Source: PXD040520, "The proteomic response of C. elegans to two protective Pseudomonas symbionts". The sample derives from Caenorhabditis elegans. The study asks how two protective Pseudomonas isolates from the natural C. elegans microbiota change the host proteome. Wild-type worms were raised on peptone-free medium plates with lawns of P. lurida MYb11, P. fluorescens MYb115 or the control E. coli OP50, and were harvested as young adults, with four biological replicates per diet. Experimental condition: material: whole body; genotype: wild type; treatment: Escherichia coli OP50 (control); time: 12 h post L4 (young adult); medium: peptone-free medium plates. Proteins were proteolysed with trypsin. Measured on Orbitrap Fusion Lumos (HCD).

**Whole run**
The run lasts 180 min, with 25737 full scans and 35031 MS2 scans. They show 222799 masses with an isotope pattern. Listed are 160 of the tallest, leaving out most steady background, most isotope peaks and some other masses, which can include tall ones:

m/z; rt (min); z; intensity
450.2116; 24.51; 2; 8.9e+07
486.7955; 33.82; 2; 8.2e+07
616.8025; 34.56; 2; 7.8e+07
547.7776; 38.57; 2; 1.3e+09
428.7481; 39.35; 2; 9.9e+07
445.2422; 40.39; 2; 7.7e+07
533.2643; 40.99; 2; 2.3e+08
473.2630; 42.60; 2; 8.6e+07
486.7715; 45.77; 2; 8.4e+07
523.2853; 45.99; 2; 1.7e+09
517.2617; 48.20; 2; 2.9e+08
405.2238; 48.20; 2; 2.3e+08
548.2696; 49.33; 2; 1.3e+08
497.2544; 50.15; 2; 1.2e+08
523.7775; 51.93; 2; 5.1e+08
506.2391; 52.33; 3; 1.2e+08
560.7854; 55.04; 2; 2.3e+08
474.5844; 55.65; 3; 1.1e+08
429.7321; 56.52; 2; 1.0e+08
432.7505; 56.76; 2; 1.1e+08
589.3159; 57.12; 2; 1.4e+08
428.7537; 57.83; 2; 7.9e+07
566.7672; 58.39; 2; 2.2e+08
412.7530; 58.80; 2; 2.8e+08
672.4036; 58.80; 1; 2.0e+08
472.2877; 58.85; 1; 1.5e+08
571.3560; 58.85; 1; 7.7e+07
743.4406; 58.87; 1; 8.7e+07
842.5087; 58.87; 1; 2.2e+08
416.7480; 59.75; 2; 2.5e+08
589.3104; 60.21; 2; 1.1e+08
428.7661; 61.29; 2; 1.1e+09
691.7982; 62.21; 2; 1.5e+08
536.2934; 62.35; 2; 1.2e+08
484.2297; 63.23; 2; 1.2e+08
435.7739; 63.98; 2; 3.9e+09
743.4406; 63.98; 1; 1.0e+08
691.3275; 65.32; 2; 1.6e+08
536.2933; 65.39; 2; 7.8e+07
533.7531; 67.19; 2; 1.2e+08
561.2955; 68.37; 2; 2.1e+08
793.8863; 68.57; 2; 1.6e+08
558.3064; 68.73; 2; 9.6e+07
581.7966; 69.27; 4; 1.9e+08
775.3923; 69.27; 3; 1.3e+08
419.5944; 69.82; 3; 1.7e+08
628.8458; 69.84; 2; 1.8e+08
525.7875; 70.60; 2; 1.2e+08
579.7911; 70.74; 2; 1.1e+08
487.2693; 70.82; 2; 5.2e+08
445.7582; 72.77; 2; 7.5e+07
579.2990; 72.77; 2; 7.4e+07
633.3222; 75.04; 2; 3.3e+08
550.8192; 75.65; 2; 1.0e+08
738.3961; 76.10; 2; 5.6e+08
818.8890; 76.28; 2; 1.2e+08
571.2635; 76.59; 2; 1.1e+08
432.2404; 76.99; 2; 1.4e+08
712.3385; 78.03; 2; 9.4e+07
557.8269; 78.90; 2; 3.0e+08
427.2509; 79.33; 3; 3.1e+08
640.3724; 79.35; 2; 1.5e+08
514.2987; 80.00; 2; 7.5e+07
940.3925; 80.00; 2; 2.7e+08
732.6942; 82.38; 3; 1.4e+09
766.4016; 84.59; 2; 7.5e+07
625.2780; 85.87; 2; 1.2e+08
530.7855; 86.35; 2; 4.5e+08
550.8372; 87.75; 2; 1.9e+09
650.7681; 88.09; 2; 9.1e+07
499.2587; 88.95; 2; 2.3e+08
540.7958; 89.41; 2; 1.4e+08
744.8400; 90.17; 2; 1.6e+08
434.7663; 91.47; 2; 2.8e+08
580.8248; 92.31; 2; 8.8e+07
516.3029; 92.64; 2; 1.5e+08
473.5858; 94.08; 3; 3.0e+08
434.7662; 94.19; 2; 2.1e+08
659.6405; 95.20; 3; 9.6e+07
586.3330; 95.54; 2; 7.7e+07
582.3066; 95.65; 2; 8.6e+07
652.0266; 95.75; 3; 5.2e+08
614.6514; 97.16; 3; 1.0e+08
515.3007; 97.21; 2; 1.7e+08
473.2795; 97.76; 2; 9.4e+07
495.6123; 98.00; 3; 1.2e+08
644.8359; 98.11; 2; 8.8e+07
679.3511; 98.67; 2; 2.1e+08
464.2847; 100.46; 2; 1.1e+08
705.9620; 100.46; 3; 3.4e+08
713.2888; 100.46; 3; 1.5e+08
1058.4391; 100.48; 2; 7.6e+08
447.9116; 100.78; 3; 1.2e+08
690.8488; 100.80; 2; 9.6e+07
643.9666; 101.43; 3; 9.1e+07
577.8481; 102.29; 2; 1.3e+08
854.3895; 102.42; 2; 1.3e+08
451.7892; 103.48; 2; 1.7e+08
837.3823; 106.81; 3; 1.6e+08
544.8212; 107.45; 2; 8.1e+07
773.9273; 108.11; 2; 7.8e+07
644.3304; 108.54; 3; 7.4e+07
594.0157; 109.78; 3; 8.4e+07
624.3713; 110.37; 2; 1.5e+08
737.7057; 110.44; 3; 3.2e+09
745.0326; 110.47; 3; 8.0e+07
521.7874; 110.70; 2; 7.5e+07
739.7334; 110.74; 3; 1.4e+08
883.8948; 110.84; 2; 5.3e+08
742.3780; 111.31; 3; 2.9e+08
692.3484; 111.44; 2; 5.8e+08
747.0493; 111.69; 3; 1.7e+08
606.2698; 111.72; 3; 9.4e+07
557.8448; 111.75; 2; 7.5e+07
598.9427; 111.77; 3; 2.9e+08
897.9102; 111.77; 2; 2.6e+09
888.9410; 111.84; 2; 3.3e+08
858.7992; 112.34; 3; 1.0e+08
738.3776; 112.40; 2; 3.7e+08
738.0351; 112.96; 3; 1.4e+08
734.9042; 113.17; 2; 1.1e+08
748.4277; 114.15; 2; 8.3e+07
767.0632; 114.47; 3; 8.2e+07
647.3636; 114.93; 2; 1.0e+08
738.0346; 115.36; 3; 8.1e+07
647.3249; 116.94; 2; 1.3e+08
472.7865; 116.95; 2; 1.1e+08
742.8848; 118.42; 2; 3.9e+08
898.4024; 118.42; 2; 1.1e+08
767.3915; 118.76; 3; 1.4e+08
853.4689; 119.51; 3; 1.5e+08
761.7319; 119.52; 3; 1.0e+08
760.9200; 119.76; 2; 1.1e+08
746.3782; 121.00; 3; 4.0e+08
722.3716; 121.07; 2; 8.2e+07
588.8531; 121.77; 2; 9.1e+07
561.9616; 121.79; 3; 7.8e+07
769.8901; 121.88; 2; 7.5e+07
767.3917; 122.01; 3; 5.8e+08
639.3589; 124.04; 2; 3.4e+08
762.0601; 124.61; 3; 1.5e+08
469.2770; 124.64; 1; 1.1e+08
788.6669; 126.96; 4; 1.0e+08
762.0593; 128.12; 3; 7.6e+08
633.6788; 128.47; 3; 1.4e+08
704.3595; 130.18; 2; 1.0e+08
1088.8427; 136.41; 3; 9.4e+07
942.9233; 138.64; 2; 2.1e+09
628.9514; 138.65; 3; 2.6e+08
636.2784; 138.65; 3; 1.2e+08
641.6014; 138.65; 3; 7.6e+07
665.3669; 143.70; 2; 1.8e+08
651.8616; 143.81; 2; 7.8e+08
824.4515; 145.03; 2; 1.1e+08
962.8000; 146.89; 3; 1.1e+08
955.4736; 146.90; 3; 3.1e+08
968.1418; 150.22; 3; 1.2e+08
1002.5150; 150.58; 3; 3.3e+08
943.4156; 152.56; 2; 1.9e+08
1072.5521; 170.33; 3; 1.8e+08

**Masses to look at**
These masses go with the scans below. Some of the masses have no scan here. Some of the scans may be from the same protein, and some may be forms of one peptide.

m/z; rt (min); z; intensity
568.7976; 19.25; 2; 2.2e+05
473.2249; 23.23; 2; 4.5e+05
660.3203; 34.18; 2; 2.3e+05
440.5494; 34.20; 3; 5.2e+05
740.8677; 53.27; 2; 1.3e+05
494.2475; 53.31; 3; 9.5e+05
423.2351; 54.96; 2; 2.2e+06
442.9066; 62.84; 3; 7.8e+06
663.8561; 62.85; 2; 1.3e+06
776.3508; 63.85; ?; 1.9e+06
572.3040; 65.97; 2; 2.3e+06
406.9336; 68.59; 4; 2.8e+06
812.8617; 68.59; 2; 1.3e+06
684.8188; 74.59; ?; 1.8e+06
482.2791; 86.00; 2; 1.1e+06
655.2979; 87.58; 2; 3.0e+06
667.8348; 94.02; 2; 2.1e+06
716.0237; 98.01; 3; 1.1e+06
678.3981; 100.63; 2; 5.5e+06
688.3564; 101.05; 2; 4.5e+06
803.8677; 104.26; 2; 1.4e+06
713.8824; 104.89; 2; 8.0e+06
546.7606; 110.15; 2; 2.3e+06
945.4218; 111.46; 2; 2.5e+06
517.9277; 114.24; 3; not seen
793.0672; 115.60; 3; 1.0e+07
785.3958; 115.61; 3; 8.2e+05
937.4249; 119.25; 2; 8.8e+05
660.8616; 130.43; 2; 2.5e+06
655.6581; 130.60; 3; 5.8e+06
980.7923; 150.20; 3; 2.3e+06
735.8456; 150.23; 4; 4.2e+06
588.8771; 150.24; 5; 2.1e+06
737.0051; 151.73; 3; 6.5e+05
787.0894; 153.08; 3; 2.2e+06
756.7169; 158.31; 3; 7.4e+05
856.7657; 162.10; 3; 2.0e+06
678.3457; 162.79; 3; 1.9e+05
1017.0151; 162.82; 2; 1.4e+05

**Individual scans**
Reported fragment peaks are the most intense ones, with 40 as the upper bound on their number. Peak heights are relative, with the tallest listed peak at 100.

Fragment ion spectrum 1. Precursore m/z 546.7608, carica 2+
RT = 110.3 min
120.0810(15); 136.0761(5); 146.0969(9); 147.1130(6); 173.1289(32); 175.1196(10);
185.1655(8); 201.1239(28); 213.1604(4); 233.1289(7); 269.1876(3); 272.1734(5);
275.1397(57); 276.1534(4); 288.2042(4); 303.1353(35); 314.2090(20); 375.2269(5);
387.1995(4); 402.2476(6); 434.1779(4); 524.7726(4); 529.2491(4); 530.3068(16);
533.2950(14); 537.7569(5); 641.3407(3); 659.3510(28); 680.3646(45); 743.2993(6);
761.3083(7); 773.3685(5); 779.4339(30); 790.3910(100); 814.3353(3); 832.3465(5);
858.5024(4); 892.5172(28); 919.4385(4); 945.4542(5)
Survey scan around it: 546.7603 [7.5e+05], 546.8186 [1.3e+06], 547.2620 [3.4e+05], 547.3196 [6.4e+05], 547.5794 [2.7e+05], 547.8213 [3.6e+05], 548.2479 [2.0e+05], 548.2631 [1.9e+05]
Labelled peaks: y1+ at 175.12; y2+ at 288.20; y3+ at 402.25; y4+ at 530.31; y5+ at 659.35; y6+ at 790.39; y7+ at 919.44; b2+ at 303.14; b3+ at 434.18; y5-H2O+ at 641.34; y6-NH3+ at 773.37; a1+ at 146.10; a2+ at 275.14; precursor-H2O++ at 537.76; imm. F at 120.08
ID: [+26.0157]-FEMEQNLR, 0.75
From: Keratin, type I cytoskeletal 9 (KRT9, P35527, Homo sapiens) (or a close relative), a common contaminant, if the peptide is right

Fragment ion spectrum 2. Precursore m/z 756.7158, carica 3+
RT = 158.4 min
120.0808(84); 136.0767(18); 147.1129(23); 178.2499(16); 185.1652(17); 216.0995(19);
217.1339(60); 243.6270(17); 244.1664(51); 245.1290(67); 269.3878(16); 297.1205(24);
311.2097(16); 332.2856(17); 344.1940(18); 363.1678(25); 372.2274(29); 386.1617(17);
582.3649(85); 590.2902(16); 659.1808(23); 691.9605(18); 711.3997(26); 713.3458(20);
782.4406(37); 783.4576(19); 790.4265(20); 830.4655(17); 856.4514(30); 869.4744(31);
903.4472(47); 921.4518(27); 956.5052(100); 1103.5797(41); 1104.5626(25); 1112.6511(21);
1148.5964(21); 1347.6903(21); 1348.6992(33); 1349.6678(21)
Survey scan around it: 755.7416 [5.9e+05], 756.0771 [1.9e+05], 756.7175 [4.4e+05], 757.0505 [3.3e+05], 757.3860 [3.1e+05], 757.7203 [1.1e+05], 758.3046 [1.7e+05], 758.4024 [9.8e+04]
Labelled peaks: y1+ at 147.11; y2+ at 244.17; y4+ at 372.23; y6+ at 582.36; y7+ at 711.40; y8+ at 782.44; y9+ at 869.47; y10+ at 956.51; y11+ at 1103.58; y13+ at 1347.69; b2+ at 216.10; b3+ at 363.17; b5+ at 590.29; b8+ at 921.45; b8-H2O+ at 903.45; internal PF-CO at 217.13; internal PF at 245.13; imm. F at 120.08; y13+ 13C at 1348.70
ID: NTFLNLSMPFFSSAEPIGAPK, 0.99
From: E1 ubiquitin-activating enzyme (uba-1, Q27481)

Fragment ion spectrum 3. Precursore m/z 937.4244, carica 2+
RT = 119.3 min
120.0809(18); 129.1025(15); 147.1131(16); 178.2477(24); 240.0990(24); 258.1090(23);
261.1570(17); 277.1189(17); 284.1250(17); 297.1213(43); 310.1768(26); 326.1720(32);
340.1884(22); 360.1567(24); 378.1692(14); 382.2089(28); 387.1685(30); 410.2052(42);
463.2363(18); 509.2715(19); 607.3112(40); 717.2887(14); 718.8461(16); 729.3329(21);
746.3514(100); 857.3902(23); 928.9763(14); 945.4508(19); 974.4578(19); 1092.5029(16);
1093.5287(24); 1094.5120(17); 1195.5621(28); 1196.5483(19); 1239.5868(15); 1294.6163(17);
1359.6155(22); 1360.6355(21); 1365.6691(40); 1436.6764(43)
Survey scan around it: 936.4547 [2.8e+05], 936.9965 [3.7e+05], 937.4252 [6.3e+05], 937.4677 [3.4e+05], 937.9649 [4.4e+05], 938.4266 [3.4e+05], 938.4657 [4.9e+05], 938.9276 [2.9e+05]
Labelled peaks: y1+ at 147.11; y2+ at 261.16; y4+ at 463.24; y7+ at 746.35; y9+ at 945.45; y11+ at 1239.59; b2+ at 258.11; y1-H2O+ at 129.10; y7-NH3+ at 729.33; y8-NH3+ at 857.39; b2-H2O+ at 240.10; b3-H2O+ at 387.17; internal PGE at 284.13; internal FET-H2O at 360.16; internal FET at 378.17; imm. F at 120.08
ID: EQFETFFAQPGEMANK, 0.99
From: E1 ubiquitin-activating enzyme (uba-1, Q27481)

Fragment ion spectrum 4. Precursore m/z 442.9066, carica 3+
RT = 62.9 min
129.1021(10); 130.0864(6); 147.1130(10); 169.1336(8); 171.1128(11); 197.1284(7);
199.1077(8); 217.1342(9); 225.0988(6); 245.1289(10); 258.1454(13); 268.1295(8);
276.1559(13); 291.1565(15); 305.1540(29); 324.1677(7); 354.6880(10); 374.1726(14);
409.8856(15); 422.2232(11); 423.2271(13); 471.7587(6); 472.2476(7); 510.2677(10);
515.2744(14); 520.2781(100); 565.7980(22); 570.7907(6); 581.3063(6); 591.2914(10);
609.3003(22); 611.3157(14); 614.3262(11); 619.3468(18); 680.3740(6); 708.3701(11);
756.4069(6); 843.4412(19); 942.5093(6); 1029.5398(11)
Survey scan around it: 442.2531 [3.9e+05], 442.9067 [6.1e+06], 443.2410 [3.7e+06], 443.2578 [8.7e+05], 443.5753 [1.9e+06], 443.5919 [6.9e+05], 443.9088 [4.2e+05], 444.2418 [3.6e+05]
Labelled peaks: y1+ at 147.11; y2+ at 276.16; y3+ at 423.23; y4+ at 520.28; y5+ at 619.35; y6+ at 756.41; y7+ at 843.44; y7++ at 422.22; y8+ at 942.51; y8++ at 471.76; y9+ at 1029.54; y9++ at 515.27; y10++ at 565.80; y11++ at 614.33; y11+++ at 409.89; b2+ at 197.13; b7+ at 708.37; b7++ at 354.69; y1-H2O+ at 129.10; y1-NH3+ at 130.09; y2-H2O+ at 258.15; a2+ at 169.13; a7+ at 680.37; internal PT-CO at 171.11; internal PT at 199.11; internal PF-CO at 217.13; internal SH at 225.10; internal PF at 245.13; internal VSH at 324.17; internal PFE at 374.17; internal PTSVSH at 609.30
ID: VPTSVSHVPFEK, 0.99
From: E1 ubiquitin-activating enzyme (uba-1, Q27481)

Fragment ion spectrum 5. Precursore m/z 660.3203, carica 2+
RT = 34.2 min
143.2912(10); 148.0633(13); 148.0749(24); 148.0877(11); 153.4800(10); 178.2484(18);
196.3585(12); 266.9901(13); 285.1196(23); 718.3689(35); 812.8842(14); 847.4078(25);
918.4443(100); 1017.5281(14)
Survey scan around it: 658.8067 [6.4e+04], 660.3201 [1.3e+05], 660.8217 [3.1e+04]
Labelled peaks: y6+ at 718.37; y7+ at 847.41; y8+ at 918.44; y9+ at 1017.53; b4-H2O+ at 285.12
ID: GASSVAEGYHSVR, 0.90
From: Uncharacterized peptidase C1-like protein F26E4.3 (F26E4.3, P90850)

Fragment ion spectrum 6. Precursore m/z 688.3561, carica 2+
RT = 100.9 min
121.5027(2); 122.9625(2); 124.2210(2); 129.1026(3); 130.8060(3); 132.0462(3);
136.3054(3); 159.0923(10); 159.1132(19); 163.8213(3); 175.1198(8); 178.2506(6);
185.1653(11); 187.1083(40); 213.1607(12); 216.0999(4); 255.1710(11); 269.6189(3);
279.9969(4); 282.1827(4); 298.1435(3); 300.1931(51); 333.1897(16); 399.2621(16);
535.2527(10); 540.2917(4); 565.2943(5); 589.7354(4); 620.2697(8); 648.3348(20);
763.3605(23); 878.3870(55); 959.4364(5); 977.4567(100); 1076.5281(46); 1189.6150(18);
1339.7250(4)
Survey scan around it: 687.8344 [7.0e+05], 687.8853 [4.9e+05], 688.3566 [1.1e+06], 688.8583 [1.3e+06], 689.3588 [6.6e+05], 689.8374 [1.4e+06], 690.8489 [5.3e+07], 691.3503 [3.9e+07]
Labelled peaks: y1+ at 175.12; y3+ at 333.19; y5+ at 535.25; y6+ at 648.33; y7+ at 763.36; y8+ at 878.39; y9+ at 977.46; y10+ at 1076.53; y11+ at 1189.62; b2+ at 187.11; b3+ at 300.19; b4+ at 399.26; b3-H2O+ at 282.18; a2+ at 159.11; internal VL-CO at 185.17; internal VL at 213.16
ID: SVLVVDDISDTGR, 0.99
From: Hypoxanthine phosphoribosyltransferase (hprt-1, Q9NF11)

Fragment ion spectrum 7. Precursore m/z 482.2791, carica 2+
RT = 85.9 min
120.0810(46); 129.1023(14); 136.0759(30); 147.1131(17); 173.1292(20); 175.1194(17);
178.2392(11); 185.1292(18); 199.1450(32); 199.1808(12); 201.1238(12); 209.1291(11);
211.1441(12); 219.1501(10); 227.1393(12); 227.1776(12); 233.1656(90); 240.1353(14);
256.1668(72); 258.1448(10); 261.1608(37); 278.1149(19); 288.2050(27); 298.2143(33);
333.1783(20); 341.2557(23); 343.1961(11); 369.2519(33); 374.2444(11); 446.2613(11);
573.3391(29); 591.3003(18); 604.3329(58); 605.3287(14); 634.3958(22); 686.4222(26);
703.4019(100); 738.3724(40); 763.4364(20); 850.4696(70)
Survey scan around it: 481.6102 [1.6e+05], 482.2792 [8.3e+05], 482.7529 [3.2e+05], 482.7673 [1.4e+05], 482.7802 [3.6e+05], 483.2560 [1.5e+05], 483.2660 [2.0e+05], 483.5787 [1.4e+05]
Labelled peaks: y1+ at 147.11; y3+ at 333.18; y4+ at 446.26; y6+ at 604.33; y7+ at 703.40; y8+ at 850.47; b2+ at 261.16; y1-H2O+ at 129.10; y7-H2O++ at 343.20; a2+ at 233.17; internal AI at 185.13; internal VSA-H2O at 240.14; internal AIA at 256.17; internal VSA at 258.14; imm. F at 120.08
ID: LFVSAIADK, 0.99
From: Galectin (C53D6.7, Q18813)

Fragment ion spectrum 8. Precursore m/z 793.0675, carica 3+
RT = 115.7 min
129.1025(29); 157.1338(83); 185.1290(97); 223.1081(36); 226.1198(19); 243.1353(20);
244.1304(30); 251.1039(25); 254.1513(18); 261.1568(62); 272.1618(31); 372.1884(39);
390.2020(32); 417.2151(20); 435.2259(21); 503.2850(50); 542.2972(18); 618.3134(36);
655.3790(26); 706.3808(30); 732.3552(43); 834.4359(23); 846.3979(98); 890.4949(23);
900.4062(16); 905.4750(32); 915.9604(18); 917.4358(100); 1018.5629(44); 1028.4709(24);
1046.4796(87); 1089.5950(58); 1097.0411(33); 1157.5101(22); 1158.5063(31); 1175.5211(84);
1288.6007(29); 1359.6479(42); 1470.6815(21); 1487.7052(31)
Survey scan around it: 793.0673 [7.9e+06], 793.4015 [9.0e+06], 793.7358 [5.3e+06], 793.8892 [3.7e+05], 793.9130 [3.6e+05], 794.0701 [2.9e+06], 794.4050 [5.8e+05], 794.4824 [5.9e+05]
Labelled peaks: y2+ at 261.16; y3+ at 390.20; y4+ at 503.29; y5+ at 618.31; y6+ at 732.36; y7+ at 846.40; y8+ at 917.44; y9+ at 1046.48; y10+ at 1175.52; y11+ at 1288.60; y12+ at 1359.65; y13+ at 1487.71; y19++ at 1097.04; b2+ at 185.13; b3+ at 272.16; b4+ at 435.23; b8+ at 890.49; b9+ at 1018.56; b10+ at 1089.60; y1-H2O+ at 129.10; y2-NH3+ at 244.13; y3-H2O+ at 372.19; y8-NH3+ at 900.41; y9-H2O+ at 1028.47; y10-H2O+ at 1157.51; y13-NH3+ at 1470.68; b3-H2O+ at 254.15; b4-H2O+ at 417.22; a2+ at 157.13; internal SY-CO at 223.11; internal LE at 243.14; internal SY at 251.10; y10-H2O+ 13C at 1158.51
ID: LASYLDKVQALEEANNDLENK, 0.99
From: Keratin, type I cytoskeletal 9 (KRT9, P35527, Homo sapiens) (or a close relative), a common contaminant

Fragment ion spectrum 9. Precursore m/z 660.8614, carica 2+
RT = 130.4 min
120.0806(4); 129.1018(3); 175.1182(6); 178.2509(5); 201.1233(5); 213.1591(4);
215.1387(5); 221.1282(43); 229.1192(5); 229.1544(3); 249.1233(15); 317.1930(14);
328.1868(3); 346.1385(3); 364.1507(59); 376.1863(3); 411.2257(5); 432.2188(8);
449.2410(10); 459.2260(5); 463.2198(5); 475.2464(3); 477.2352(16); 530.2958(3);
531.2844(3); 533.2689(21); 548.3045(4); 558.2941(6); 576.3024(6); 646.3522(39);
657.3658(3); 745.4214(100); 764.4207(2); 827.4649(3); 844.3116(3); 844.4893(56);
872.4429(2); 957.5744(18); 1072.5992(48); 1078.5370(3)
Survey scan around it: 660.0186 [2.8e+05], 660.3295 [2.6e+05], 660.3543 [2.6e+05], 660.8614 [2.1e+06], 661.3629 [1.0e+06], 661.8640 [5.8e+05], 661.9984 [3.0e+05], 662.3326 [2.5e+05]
Labelled peaks: y1+ at 175.12; y3+ at 317.19; y4+ at 432.22; y5+ at 533.27; y6+ at 646.35; y7+ at 745.42; y8+ at 844.49; y9+ at 957.57; y10+ at 1072.60; b2+ at 249.12; b3+ at 364.15; b4+ at 477.24; b5+ at 576.30; y8-NH3+ at 827.46; b3-H2O+ at 346.14; b4-H2O+ at 459.23; b5-H2O+ at 558.29; b6-H2O+ at 657.37; a2+ at 221.13; a4+ at 449.24; a5+ at 548.30; internal DL-CO at 201.12; internal LV at 213.16; internal LT at 215.14; internal DL at 229.12; internal DLV at 328.19; internal FDL at 376.19; imm. F at 120.08
ID: TFDLVVLTDAAR, 0.99
From: E1 ubiquitin-activating enzyme (uba-1, Q27481)

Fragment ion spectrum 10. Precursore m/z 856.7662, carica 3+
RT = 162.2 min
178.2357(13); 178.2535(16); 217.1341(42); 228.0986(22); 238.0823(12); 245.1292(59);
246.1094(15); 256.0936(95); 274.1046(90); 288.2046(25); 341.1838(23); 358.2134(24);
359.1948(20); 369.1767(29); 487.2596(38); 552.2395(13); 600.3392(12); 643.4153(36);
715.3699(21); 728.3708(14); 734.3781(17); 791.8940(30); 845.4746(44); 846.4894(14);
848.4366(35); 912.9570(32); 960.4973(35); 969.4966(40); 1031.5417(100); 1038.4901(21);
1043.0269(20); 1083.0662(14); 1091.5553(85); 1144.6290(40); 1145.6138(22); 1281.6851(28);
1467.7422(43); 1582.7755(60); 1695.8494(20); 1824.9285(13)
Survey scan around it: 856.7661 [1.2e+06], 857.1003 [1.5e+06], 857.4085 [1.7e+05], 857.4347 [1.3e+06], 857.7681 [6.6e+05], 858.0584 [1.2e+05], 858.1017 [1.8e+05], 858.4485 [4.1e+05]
Labelled peaks: -
ID: no peptide assigned

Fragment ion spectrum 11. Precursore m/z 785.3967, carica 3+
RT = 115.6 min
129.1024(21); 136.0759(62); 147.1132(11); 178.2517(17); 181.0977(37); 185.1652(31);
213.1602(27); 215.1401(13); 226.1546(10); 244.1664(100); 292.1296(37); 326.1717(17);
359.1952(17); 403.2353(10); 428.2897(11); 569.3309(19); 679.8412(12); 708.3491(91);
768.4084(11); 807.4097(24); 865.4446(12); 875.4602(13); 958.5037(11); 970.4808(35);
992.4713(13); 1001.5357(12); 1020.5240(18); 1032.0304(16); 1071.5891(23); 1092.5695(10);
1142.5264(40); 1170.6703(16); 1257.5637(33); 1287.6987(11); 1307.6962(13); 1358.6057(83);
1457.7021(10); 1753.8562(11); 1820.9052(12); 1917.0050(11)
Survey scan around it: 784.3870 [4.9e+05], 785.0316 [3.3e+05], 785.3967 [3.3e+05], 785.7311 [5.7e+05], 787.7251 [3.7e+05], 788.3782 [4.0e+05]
Labelled peaks: y1+ at 147.11; y2+ at 244.17; y3+ at 359.20; y5+ at 569.33; y8+ at 958.50; y9+ at 1071.59; y10+ at 1170.67; y18++ at 1032.03; b2+ at 292.13; y1-H2O+ at 129.10; y2-H2O+ at 226.15; y17-NH3+ at 1917.01; internal PID at 326.17; imm. Y at 136.08
ID: YQENAEALQHVLFNQPIDPK, 0.90
From: glucuronosyltransferase (ugt-12, O01614)
Probably co-isolated: IVTDGDYVPWYSR (2+, m/z 785.88): b2+ at 213.16; y5+ at 708.35; y7+ at 970.48; y9+ at 1142.53; y10+ at 1257.56; y11+ at 1358.61

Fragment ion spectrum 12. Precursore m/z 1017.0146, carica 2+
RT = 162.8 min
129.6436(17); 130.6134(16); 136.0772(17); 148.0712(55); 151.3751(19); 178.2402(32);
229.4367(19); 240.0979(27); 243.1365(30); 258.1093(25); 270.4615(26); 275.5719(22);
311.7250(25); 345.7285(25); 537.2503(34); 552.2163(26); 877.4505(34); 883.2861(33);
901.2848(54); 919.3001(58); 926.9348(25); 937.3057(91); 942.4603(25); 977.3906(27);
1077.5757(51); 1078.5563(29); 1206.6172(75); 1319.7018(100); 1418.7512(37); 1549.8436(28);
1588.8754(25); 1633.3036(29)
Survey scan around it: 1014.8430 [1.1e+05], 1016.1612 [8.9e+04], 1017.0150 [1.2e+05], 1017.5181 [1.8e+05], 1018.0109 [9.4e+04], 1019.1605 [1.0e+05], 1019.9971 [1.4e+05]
Labelled peaks: y5+ at 537.25; y8+ at 877.45; y10+ at 1077.58; y11+ at 1206.62; y12+ at 1319.70; b2+ at 258.11; b2-H2O+ at 240.10
ID: EQLDEVLETVNLLGSMSR, 0.90
From: Serine palmitoyltransferase 2 (sptl-2, Q20375)

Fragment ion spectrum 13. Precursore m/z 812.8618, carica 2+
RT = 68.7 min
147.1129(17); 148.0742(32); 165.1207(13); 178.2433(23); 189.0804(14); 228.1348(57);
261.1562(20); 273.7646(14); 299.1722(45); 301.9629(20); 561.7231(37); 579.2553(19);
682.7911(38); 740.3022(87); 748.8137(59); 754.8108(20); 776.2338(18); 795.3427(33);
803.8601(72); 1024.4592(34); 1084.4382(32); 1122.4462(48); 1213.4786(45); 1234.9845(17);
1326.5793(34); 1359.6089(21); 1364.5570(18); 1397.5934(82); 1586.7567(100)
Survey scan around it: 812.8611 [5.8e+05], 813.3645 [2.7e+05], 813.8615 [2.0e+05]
Labelled peaks: y1+ at 147.11; y2+ at 261.16; y9+ at 1084.44; y10+ at 1213.48; y11+ at 1326.58; y12+ at 1397.59; b2+ at 228.13; b3+ at 299.17; b10+ at 1122.45; b12+ at 1364.56; y13-NH3++ at 754.81; precursor-H2O++ at 803.86
ID: VQALEEANNDLENK plus a potassium ion in place of a proton (+37.956 Da), site not determined, 0.90
From: Keratin, type I cytoskeletal 9 (KRT9, P35527, Homo sapiens) (or a close relative), a common contaminant

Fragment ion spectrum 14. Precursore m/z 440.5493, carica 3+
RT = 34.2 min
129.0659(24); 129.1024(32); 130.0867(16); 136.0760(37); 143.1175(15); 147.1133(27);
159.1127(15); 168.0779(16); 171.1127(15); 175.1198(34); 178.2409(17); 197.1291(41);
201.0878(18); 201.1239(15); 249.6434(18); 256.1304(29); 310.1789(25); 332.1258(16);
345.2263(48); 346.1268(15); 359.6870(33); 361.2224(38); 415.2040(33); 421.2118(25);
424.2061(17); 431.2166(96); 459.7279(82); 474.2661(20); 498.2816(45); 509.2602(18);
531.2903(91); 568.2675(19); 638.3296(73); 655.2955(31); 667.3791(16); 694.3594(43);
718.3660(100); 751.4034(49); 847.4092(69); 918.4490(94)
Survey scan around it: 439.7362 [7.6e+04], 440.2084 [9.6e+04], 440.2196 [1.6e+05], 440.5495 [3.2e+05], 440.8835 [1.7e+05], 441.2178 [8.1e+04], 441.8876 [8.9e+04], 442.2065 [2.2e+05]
The same neutral mass as scan 5, at another charge and at about the same time. Recurring here: that scan's y6+, y7+ and y8+.
Labelled peaks: y1+ at 175.12; y3+ at 361.22; y4+ at 498.28; y4++ at 249.64; y6+ at 718.37; y6++ at 359.69; y7+ at 847.41; y7++ at 424.21; y8+ at 918.45; y8++ at 459.73; y9++ at 509.26; b2+ at 129.07; y7-H2O++ at 415.20; internal VA-CO at 143.12; internal VA at 171.11; internal AE at 201.09; imm. Y at 136.08
ID: GASSVAEGYHSVR, 0.99
From: Uncharacterized peptidase C1-like protein F26E4.3 (F26E4.3, P90850)

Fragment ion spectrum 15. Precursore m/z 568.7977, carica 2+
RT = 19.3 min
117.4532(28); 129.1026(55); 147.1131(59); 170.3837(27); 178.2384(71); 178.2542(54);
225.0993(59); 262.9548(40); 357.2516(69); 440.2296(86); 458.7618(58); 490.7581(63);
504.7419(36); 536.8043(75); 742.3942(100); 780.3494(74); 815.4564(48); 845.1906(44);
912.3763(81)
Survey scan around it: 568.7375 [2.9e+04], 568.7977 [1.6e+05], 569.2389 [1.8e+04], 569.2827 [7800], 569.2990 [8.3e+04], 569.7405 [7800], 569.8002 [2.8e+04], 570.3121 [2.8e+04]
Labelled peaks: y1+ at 147.11; y3+ at 357.25; y6+ at 742.39; y7++ at 440.23; y8++ at 490.76; b7+ at 780.35; y7-CH4SO+ at 815.46; a2+ at 129.10; precursor-CH4SO++ at 536.80
ID: GVTHHM[+15.9949]TPLK, 0.99
From: E1 ubiquitin-activating enzyme (uba-1, Q27481)

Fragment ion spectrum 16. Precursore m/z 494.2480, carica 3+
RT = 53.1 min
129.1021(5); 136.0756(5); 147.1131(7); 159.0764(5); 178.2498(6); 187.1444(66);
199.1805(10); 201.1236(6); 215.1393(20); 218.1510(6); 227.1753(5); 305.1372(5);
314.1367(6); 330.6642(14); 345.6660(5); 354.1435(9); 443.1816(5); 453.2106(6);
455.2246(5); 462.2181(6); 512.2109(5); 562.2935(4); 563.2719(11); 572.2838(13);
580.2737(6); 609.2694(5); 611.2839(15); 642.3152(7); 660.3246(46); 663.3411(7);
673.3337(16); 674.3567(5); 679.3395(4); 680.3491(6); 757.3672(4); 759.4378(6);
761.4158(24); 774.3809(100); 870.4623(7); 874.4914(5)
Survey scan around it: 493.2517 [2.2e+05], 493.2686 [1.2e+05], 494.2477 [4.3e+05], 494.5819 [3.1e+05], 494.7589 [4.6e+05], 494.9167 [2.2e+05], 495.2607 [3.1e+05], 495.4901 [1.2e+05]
Labelled peaks: y1+ at 147.11; y2+ at 218.15; y4+ at 462.22; y5+ at 563.27; y6+ at 660.32; y6++ at 330.66; y8+ at 870.46; b2+ at 159.08; b5+ at 512.21; b6+ at 611.28; y1-H2O+ at 129.10; y2-NH3+ at 201.12; y6-H2O+ at 642.32; b7-H2O++ at 345.67; internal PTD at 314.14; internal SEH at 354.14; internal PTDE at 443.18; internal SEHV at 453.21
ID: GTSEHVPLPTDEAK, 0.99
From: Sodium- and chloride-dependent betaine transporter (snf-3, G5EBN9)

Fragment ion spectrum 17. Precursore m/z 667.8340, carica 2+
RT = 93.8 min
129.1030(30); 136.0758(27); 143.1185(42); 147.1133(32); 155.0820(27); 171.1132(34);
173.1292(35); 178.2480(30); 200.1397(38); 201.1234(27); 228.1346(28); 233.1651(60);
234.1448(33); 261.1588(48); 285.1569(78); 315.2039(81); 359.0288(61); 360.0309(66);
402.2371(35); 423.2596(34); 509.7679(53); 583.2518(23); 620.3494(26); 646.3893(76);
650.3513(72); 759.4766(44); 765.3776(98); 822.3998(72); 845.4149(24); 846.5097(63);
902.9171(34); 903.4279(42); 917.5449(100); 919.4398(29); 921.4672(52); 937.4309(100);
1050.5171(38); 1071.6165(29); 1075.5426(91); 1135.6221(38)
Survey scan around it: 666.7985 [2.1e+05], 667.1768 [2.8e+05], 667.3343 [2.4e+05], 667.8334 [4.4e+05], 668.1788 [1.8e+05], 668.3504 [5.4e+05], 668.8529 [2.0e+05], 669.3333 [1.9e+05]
Labelled peaks: y1+ at 147.11; y3+ at 315.20; y4+ at 402.24; y7+ at 765.38; y8+ at 822.40; y9+ at 937.43; y10+ at 1050.52; b2+ at 171.11; b3+ at 285.16; y1-H2O+ at 129.10; y2-H2O+ at 200.14; y2-NH3+ at 201.12; a2+ at 143.12
ID: GLNLDGSFESPAK, 0.99
From: Sodium- and chloride-dependent betaine transporter (snf-3, G5EBN9)

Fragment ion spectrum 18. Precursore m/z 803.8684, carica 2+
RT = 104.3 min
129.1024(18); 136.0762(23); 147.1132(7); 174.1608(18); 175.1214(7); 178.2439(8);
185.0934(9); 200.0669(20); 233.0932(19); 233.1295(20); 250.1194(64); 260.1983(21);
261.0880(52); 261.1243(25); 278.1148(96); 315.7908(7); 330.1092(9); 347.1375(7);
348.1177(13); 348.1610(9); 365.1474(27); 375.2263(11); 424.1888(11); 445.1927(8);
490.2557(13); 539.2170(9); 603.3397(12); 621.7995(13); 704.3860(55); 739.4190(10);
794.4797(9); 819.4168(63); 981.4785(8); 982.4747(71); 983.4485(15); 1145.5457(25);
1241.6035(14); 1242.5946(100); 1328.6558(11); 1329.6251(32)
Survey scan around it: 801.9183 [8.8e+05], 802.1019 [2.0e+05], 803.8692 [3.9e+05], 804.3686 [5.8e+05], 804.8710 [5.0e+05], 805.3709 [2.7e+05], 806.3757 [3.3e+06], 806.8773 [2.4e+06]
Labelled peaks: y1+ at 147.11; y2+ at 260.20; y3+ at 375.23; y4+ at 490.26; y5+ at 603.34; y6+ at 704.39; y7+ at 819.42; y8+ at 982.47; y9+ at 1145.55; y10+ at 1242.59; y10++ at 621.80; y11+ at 1329.63; b2+ at 278.11; b3+ at 365.15; y1-H2O+ at 129.10; b2-NH3+ at 261.09; b3-H2O+ at 347.14; b3-NH3+ at 348.12; a2+ at 250.12; internal SP at 185.09; internal PY-CO at 233.13; internal PY at 261.12; internal PYY at 424.19; internal N[+0.9840]TID at 445.19; internal PYYN[+0.9840] at 539.22; imm. Y at 136.08
ID: NYSPYYN[+0.9840]TIDDLK, 0.99
From: Keratin, type I cytoskeletal 9 (KRT9, P35527, Homo sapiens) (or a close relative), a common contaminant

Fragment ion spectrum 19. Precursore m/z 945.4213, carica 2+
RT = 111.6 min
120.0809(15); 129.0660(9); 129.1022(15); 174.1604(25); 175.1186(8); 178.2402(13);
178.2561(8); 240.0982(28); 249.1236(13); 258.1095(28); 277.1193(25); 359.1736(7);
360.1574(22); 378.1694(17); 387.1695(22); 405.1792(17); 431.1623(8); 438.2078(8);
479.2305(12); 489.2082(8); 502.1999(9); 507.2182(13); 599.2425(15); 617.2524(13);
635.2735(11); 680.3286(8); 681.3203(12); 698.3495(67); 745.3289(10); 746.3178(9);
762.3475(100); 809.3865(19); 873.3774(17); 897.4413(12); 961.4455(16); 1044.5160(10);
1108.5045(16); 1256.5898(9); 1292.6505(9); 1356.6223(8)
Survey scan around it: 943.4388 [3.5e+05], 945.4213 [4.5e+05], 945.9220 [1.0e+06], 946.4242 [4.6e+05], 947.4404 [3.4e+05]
Against scan 3, the neutral mass is about 15.99 Da heavier. Shared peaks include that scan's b2+. Moved by the same mass: scan 3's y4+ to 479.23, y7+ to 762.35, y9+ to 961.45.
Labelled peaks: y4+ at 479.23; y7+ at 762.35; y9+ at 961.45; y10+ at 1108.50; y12+ at 1356.62; b2+ at 258.11; b3+ at 405.18; b5+ at 635.27; y1-H2O+ at 129.10; y7-CH4SO+ at 698.35; y7-NH3+ at 745.33; y8-NH3+ at 873.38; y9-CH4SO+ at 897.44; y10-CH4SO+ at 1044.52; b2-H2O+ at 240.10; b3-H2O+ at 387.17; internal TF at 249.12; internal FE at 277.12; internal FET-H2O at 360.16; internal FET at 378.17; internal PGEM[+15.9949] at 431.16; internal PGEM[+15.9949]A at 502.20; imm. F at 120.08
ID: EQFETFFAQPGEM[+15.9949]ANK, 0.99
From: E1 ubiquitin-activating enzyme (uba-1, Q27481)

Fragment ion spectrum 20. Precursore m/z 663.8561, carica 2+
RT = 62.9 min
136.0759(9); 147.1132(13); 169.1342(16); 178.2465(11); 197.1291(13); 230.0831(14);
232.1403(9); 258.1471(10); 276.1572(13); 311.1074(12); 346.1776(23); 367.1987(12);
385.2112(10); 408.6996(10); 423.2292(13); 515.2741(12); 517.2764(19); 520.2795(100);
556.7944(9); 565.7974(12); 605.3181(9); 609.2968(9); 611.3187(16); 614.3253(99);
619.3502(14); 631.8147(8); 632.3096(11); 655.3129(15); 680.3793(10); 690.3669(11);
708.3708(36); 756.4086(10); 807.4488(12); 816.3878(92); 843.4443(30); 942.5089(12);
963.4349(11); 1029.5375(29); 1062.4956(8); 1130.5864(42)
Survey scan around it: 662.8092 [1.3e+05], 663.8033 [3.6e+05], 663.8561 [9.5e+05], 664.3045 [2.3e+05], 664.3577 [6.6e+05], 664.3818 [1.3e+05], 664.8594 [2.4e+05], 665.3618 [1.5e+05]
The same neutral mass as scan 4, in a different charge state and at about the same time. Recurring here: scan 4's y5+, y6+, y7+, y8+, y9+, y9++, y10++ and y11++.
Labelled peaks: y1+ at 147.11; y2+ at 276.16; y3+ at 423.23; y4+ at 520.28; y5+ at 619.35; y6+ at 756.41; y7+ at 843.44; y8+ at 942.51; y9+ at 1029.54; y9++ at 515.27; y10+ at 1130.59; y10++ at 565.80; y11++ at 614.33; b2+ at 197.13; b4+ at 385.21; b7+ at 708.37; b8+ at 807.45; y2-H2O+ at 258.15; y10-H2O++ at 556.79; y11-H2O++ at 605.32; b4-H2O+ at 367.20; b7-H2O+ at 690.37; b10-H2O++ at 517.28; a2+ at 169.13; a7+ at 680.38
ID: VPTSVSHVPFEK, 0.99
From: E1 ubiquitin-activating enzyme (uba-1, Q27481)

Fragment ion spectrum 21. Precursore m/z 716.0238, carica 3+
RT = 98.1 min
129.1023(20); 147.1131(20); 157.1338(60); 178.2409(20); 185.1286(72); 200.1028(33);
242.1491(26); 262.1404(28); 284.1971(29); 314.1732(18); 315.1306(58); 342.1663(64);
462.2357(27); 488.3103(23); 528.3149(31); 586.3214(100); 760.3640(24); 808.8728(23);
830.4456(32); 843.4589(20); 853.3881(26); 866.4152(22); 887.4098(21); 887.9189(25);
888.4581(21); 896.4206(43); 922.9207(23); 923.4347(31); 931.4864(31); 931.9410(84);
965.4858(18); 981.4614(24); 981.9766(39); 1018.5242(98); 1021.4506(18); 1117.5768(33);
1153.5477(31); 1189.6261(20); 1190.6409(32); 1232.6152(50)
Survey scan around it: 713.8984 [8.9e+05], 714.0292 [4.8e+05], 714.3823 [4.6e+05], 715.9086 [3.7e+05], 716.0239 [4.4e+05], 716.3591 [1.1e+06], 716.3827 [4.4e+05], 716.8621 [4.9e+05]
Labelled peaks: y1+ at 147.11; y3+ at 462.24; y9+ at 1153.55; y12++ at 760.36; y16++ at 896.42; y17++ at 931.94; b2+ at 185.13; b3+ at 284.20; y1-H2O+ at 129.10; y14-NH3++ at 808.87; y16-H2O++ at 887.41; y17-NH3++ at 923.43; a2+ at 157.13; y16-H2O++ 13C at 887.92
ID: ALVASAGGHTQTSVEQFWEK, 0.90
From: Sodium- and chloride-dependent betaine transporter (snf-3, G5EBN9)

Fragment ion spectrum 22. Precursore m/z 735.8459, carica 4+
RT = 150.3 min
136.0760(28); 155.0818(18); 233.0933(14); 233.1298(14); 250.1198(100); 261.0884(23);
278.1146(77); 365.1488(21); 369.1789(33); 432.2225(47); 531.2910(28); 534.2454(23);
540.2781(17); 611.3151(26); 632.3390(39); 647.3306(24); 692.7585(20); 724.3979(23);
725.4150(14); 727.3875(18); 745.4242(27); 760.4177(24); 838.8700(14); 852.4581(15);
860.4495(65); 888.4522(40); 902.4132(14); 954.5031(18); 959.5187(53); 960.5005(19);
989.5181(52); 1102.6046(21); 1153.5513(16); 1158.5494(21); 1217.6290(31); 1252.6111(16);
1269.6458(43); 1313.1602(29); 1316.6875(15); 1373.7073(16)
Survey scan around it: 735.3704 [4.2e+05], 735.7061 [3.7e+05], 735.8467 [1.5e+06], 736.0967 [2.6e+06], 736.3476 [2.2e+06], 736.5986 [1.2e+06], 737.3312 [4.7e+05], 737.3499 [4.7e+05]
Labelled peaks: y4+ at 432.22; y5+ at 531.29; y6+ at 632.34; y7+ at 745.42; y8+ at 860.45; y9+ at 959.52; b2+ at 278.11; b3+ at 365.15; b2-NH3+ at 261.09; a2+ at 250.12; imm. Y at 136.08
ID: NYSPYYNTIDDLKDQIVDLTVGNNK plus a potassium ion in place of a proton (+37.956 Da), site not determined, 0.40
From: Keratin, type I cytoskeletal 9 (KRT9, P35527, Homo sapiens) (or a close relative), a common contaminant, if the peptide is right

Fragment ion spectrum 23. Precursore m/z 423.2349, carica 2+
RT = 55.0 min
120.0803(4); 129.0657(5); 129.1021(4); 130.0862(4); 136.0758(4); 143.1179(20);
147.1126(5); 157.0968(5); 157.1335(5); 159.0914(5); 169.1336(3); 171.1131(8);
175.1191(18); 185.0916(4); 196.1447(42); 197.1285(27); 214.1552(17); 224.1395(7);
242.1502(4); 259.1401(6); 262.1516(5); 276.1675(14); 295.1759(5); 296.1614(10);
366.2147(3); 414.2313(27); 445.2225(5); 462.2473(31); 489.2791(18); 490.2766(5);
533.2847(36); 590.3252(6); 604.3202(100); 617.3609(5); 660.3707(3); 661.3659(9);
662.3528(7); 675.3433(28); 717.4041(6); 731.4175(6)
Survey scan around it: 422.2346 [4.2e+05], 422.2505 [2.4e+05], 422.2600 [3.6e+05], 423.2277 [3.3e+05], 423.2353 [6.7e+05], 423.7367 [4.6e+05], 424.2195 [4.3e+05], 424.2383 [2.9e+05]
Labelled peaks: y1+ at 175.12; y2+ at 276.17; y3+ at 462.25; y4+ at 533.28; y5+ at 604.32; y6+ at 717.40; b2+ at 242.15; y2-NH3+ at 259.14; y3-NH3+ at 445.22; b2-H2O+ at 224.14; b3-H2O+ at 295.18; b3-NH3+ at 296.16; b4-H2O+ at 366.21; a2+ at 214.16; precursor-H2O++ at 414.23; imm. W at 159.09
ID: QIAAWTR, 0.99
From: E1 ubiquitin-activating enzyme (uba-1, Q27481)

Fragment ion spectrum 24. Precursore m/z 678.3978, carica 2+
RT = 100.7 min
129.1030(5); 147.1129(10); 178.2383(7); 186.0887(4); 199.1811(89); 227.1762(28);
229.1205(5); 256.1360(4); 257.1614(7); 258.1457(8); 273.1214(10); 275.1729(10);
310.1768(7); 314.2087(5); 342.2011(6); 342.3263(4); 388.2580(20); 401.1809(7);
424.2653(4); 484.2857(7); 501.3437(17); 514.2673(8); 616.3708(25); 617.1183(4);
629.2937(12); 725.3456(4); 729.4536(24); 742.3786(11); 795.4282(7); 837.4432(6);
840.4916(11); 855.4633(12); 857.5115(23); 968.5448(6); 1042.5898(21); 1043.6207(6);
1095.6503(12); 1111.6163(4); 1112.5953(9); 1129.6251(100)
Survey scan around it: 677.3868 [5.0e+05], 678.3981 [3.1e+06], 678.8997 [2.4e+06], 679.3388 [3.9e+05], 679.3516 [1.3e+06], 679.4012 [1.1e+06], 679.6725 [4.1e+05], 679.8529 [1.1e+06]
Labelled peaks: y1+ at 147.11; y2+ at 275.17; y3+ at 388.26; y4+ at 501.34; y5+ at 616.37; y6+ at 729.45; y7+ at 857.51; y9+ at 1042.59; y10+ at 1129.63; b2+ at 227.18; b3+ at 314.21; b8+ at 855.46; b9+ at 968.54; y1-H2O+ at 129.10; y2-H2O+ at 257.16; y2-NH3+ at 258.15; y7-NH3+ at 840.49; y8-H2O++ at 484.29; y10-H2O+ at 1111.62; y10-NH3+ at 1112.60; b8-H2O+ at 837.44; a2+ at 199.18; internal GQ at 186.09; internal ID at 229.12; internal SGQ at 273.12; internal IDI at 342.20; internal SGQQ at 401.18
ID: LISGQQIDILQK, 0.99
From: E1 ubiquitin-activating enzyme (uba-1, Q27481)

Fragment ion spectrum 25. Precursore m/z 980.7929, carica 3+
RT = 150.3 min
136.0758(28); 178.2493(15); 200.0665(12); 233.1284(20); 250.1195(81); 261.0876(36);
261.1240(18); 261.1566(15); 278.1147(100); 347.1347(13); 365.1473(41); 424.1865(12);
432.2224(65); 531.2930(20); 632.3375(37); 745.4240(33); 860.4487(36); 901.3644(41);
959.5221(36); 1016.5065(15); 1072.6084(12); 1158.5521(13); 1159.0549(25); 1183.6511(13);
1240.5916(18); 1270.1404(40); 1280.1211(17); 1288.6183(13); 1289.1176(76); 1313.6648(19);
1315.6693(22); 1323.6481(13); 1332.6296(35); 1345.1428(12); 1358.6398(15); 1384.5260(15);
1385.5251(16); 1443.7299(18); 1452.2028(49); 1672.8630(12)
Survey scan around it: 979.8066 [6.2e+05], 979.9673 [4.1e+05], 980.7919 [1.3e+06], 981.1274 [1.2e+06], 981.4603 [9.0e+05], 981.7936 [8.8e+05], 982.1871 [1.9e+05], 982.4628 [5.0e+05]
Relative to scan 18, this peptide measures about 1333.63 Da heavier. Recurring here: that scan's b2+ and b3+. Moved by the same mass, divided by the ion's charge: scan 18's y10++ to 1288.62 (y22++ here).
Labelled peaks: y2+ at 261.16; y4+ at 432.22; y5+ at 531.29; y6+ at 632.34; y7+ at 745.42; y8+ at 860.45; y9+ at 959.52; y10+ at 1072.61; y12+ at 1315.67; y20++ at 1158.55; y22++ at 1288.62; b2+ at 278.11; b3+ at 365.15; b11+ at 1384.53; y11-NH3+ at 1183.65; y22-NH3++ at 1280.12; b2-NH3+ at 261.09; b3-H2O+ at 347.13; a2+ at 250.12; internal PY-CO at 233.13; internal PY at 261.12; internal PYY at 424.19; imm. Y at 136.08; y20++ 13C at 1159.05; b11+ 13C at 1385.53
ID: NYSPYYNTIDDLKDQIVDLTVGNNK with a potassium ion in place of a proton (+37.956 Da); the site is not settled, 0.90
From: Keratin, type I cytoskeletal 9 (KRT9, P35527, Homo sapiens) (or a close relative), a common contaminant

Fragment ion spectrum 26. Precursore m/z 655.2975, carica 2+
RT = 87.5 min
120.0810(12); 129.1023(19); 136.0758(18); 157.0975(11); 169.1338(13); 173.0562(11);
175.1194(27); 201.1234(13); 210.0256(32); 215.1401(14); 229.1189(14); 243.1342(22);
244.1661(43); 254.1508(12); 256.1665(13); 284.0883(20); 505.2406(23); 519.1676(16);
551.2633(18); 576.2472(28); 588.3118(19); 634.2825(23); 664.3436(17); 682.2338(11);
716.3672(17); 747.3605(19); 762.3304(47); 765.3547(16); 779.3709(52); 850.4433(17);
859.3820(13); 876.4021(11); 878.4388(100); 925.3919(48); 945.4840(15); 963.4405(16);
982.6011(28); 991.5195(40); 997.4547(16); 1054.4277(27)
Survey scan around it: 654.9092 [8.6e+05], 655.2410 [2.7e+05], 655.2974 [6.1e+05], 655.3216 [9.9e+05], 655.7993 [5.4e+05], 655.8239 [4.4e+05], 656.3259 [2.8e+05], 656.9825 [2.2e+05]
Labelled peaks: y2+ at 244.17; y5+ at 576.25; y6+ at 762.33; y7+ at 925.39; y8+ at 1054.43; b2+ at 157.10; b3+ at 256.17; a2+ at 129.10; internal WGC[+57.0215]D at 519.17; imm. Y at 136.08
ID: GVVEYWGC[+57.0215]DPK, 0.99
From: Serine palmitoyltransferase 2 (sptl-2, Q20375)

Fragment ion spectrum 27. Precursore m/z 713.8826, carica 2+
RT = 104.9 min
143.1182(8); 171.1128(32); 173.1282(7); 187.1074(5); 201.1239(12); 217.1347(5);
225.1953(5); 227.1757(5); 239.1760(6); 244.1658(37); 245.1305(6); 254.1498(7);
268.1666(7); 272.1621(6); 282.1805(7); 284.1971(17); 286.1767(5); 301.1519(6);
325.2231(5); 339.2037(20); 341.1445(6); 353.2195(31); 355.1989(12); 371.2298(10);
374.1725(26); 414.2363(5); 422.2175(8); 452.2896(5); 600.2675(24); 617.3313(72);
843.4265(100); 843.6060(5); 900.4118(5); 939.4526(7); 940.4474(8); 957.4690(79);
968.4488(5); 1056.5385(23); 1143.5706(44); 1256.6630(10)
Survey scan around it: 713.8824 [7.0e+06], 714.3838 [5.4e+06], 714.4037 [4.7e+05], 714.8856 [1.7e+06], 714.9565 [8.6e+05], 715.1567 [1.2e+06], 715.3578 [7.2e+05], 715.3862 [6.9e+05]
Labelled peaks: y2+ at 244.17; y5+ at 617.33; y7+ at 843.43; y7++ at 422.22; y8+ at 957.47; y9+ at 1056.54; y10+ at 1143.57; y11+ at 1256.66; b2+ at 171.11; b3+ at 284.20; b4+ at 371.23; y3-H2O+ at 355.20; y8-H2O+ at 939.45; y8-NH3+ at 940.45; b4-H2O+ at 353.22; b5-H2O+ at 452.29; a2+ at 143.12; internal LS-CO at 173.13; internal SV at 187.11; internal LS at 201.12; internal PF-CO at 217.13; internal PF at 245.13; internal ALS-H2O at 254.15; internal ALS at 272.16; internal SVN at 301.15; internal NPE at 341.14; internal EPF at 374.17; internal LSVN at 414.24; internal PEPFE at 600.27
ID: VALSVNPEPFEPK, 0.99
From: E1 ubiquitin-activating enzyme (uba-1, Q27481)

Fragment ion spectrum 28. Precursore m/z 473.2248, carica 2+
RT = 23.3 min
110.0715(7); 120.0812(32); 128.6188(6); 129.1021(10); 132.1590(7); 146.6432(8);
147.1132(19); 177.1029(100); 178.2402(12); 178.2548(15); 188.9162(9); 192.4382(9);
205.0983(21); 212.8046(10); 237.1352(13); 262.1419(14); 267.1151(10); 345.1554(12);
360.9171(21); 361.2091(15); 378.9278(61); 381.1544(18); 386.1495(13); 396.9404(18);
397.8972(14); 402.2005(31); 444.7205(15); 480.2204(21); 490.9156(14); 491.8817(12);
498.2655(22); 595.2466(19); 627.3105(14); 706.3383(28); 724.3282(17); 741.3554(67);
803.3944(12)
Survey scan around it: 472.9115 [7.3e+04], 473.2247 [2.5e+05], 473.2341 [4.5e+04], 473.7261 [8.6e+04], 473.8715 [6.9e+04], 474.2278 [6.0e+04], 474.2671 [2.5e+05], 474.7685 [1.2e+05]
Labelled peaks: y1+ at 147.11; y2+ at 262.14; y3+ at 361.21; y4+ at 498.27; y5+ at 627.31; y6+ at 741.36; y7++ at 444.72; b2+ at 205.10; y1-H2O+ at 129.10; y6-NH3+ at 724.33; a2+ at 177.10; internal HV at 237.14; internal NEH at 381.15; internal NEHV at 480.22; imm. H at 110.07; imm. F at 120.08
ID: GFNEHVDK, 0.99
From: E1 ubiquitin-activating enzyme (uba-1, Q27481)

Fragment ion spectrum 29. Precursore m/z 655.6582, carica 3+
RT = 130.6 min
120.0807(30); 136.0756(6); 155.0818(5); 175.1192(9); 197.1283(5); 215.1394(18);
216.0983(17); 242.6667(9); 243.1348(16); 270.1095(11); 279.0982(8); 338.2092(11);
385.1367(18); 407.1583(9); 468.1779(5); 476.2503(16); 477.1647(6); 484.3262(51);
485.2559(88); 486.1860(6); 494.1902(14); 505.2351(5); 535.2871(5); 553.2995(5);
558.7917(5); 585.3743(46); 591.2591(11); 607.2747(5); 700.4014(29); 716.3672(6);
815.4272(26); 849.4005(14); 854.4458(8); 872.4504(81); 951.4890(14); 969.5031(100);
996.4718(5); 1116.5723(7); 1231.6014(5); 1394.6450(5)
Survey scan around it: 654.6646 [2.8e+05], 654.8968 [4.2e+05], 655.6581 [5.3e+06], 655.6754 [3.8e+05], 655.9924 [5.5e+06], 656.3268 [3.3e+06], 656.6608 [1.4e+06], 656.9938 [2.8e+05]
Labelled peaks: -
ID: unidentified

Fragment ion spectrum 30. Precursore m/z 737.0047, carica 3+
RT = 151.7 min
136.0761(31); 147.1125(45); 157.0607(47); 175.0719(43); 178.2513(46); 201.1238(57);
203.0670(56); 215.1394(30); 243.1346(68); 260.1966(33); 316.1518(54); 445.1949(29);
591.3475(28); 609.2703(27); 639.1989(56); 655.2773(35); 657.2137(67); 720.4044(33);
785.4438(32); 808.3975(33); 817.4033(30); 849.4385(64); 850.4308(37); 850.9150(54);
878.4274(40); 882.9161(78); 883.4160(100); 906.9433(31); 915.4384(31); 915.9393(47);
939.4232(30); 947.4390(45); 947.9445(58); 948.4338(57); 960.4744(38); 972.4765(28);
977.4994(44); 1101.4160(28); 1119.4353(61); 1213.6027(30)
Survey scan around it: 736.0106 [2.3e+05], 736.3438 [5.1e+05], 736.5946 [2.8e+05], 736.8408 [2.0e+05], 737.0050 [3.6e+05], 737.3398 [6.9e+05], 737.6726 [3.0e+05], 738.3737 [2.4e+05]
Labelled peaks: y1+ at 147.11; y2+ at 260.20; y5+ at 591.35; y6+ at 720.40; y7+ at 849.44; y8+ at 977.50; y13++ at 817.40; y14++ at 882.92; y15++ at 947.44; b2+ at 203.07; b3+ at 316.15; b4+ at 445.19; b9+ at 1119.44; y7-CH4SO+ at 785.44; y8-NH3+ at 960.47; y13-H2O++ at 808.40; y14-CH4SO++ at 850.92; y15-CH4SO++ at 915.44; b9-H2O+ at 1101.42; a2+ at 175.07; internal TL at 215.14; internal LE at 243.13; imm. Y at 136.08; y14++ 13C at 883.42; y15-CH4SO++ 13C at 915.94; y15++ 13C at 947.94
ID: SDLEMQYETLQEELM[+15.9949]ALK plus a sodium ion in place of a proton (+21.982 Da), site not determined, 0.90
From: Keratin, type I cytoskeletal 9 (KRT9, P35527, Homo sapiens) (or a close relative), a common contaminant

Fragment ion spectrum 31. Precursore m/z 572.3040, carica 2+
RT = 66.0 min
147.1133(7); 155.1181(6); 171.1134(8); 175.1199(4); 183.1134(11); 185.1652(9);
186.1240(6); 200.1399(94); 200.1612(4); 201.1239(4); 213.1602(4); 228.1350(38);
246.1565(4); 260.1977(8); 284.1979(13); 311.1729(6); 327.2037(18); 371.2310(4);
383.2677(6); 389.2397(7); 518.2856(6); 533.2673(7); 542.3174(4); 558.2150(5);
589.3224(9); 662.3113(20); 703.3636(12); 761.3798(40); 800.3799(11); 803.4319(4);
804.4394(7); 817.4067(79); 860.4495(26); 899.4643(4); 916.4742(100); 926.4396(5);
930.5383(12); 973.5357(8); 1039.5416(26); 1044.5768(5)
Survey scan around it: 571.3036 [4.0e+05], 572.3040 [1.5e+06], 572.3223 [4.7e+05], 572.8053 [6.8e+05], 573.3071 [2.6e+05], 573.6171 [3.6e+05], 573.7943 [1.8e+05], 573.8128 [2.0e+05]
Labelled peaks: y1+ at 147.11; y2+ at 260.20; y3+ at 389.24; y4+ at 518.29; y5+ at 589.32; y6+ at 703.36; y7+ at 817.41; y8+ at 916.47; b2+ at 228.14; b3+ at 327.20; y3-H2O+ at 371.23; y7-NH3+ at 800.38; a2+ at 200.14; internal LV-CO at 185.17; internal LV at 213.16
ID: NLVNNAEELK, 0.99
From: Sodium- and chloride-dependent betaine transporter (snf-3, G5EBN9)

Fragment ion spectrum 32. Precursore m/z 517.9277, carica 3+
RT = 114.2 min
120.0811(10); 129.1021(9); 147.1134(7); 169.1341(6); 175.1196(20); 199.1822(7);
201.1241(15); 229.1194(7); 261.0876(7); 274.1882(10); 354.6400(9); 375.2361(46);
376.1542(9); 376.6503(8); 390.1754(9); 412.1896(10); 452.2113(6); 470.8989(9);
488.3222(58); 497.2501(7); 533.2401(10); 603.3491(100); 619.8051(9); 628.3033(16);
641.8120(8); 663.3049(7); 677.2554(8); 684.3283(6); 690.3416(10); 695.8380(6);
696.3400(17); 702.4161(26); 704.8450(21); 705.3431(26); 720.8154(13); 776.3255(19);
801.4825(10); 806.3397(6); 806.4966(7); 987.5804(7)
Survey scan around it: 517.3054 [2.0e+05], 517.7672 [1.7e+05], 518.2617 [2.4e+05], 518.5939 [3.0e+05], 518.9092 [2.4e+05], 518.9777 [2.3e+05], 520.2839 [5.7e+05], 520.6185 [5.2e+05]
Labelled peaks: -
ID: no reliable match

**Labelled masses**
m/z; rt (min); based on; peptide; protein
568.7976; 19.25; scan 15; GVTHHM[+15.9949]TPLK; uba-1
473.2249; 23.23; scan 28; GFNEHVDK; uba-1
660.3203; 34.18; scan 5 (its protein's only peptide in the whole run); GASSVAEGYHSVR; F26E4.3 (rests on one peptide)
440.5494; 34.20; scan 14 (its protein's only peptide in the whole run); GASSVAEGYHSVR; F26E4.3 (rests on one peptide)
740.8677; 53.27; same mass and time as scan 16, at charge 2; GTSEHVPLPTDEAK; snf-3
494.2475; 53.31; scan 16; GTSEHVPLPTDEAK; snf-3
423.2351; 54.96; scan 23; QIAAWTR; uba-1
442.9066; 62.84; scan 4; VPTSVSHVPFEK; uba-1
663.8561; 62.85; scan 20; VPTSVSHVPFEK; uba-1
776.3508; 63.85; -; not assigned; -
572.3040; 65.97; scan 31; NLVNNAEELK; snf-3
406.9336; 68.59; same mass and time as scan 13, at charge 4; VQALEEANNDLENK, carrying a potassium ion in place of a proton (+37.956 Da) at an undetermined site; KRT9 of Homo sapiens (or a close relative), a contaminant
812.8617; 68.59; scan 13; VQALEEANNDLENK with a potassium ion in place of a proton (+37.956 Da) (unlocalised); KRT9 of Homo sapiens (or a close relative), a contaminant
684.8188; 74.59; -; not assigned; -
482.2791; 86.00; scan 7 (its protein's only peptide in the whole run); LFVSAIADK; C53D6.7 (rests on one peptide)
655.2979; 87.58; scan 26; GVVEYWGC[+57.0215]DPK; sptl-2
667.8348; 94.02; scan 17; GLNLDGSFESPAK; snf-3
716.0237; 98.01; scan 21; ALVASAGGHTQTSVEQFWEK; snf-3
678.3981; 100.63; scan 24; LISGQQIDILQK; uba-1
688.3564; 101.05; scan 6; SVLVVDDISDTGR; hprt-1
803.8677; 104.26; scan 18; NYSPYYN[+0.9840]TIDDLK; KRT9 of Homo sapiens (or a close relative), a contaminant
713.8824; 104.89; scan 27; VALSVNPEPFEPK; uba-1
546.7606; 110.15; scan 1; [+26.0157]-FEMEQNLR (uncertain); KRT9 of Homo sapiens (or a close relative), a contaminant, if the peptide is right
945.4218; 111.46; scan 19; EQFETFFAQPGEM[+15.9949]ANK; uba-1
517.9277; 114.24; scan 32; not assigned; -
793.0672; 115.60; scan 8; LASYLDKVQALEEANNDLENK; KRT9 of Homo sapiens (or a close relative), a contaminant
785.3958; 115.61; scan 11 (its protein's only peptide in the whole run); YQENAEALQHVLFNQPIDPK; ugt-12 (rests on one peptide)
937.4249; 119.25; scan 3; EQFETFFAQPGEMANK; uba-1
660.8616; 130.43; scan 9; TFDLVVLTDAAR; uba-1
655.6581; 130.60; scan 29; not assigned; -
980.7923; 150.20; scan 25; NYSPYYNTIDDLKDQIVDLTVGNNK and a potassium ion in place of a proton (+37.956 Da), position not fixed by the fragments; KRT9 of Homo sapiens (or a close relative), a contaminant
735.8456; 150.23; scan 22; NYSPYYNTIDDLKDQIVDLTVGNNK plus a potassium ion in place of a proton (+37.956 Da), site not determined (only a guess); KRT9 of Homo sapiens (or a close relative), a contaminant, if the peptide is right
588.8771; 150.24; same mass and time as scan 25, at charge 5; NYSPYYNTIDDLKDQIVDLTVGNNK with a potassium ion in place of a proton (+37.956 Da) (unlocalised); KRT9 of Homo sapiens (or a close relative), a contaminant
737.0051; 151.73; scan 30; SDLEMQYETLQEELM[+15.9949]ALK with a sodium ion in place of a proton (+21.982 Da); the site is not settled; KRT9 of Homo sapiens (or a close relative), a contaminant
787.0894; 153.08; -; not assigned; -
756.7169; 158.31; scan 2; NTFLNLSMPFFSSAEPIGAPK; uba-1
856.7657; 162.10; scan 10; not assigned; -
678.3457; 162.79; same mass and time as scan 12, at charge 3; EQLDEVLETVNLLGSMSR; sptl-2
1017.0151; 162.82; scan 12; EQLDEVLETVNLLGSMSR; sptl-2

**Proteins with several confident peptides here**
- Scans 2, 3, 4, 9, 15, 19, 20, 23, 24, 27 and 28: 9 peptides of E1 ubiquitin-activating enzyme (uba-1, Q27481). These scans cover residues 211-222, 227-233, 350-361, 456-465, 699-714, 721-740, 840-852 and 985-1005 of its 1113 residues.
- Scans 8, 13, 18, 25 and 30: 5 peptides of Keratin, type I cytoskeletal 9 (KRT9, P35527, Homo sapiens), a common contaminant. These scans cover residues 164-184, 200-224 and 272-289 of its 623 residues. Scans 1 and 22 may belong here too.
- Scans 12 and 26: 2 peptides of Serine palmitoyltransferase 2 (sptl-2, Q20375). These scans cover residues 363-373 and 524-541 of its 558 residues.
- Scans 16, 17, 21 and 31: 4 peptides of Sodium- and chloride-dependent betaine transporter (snf-3, G5EBN9). These scans cover residues 2-15, 174-193, 570-582 and 584-593 of its 600 residues.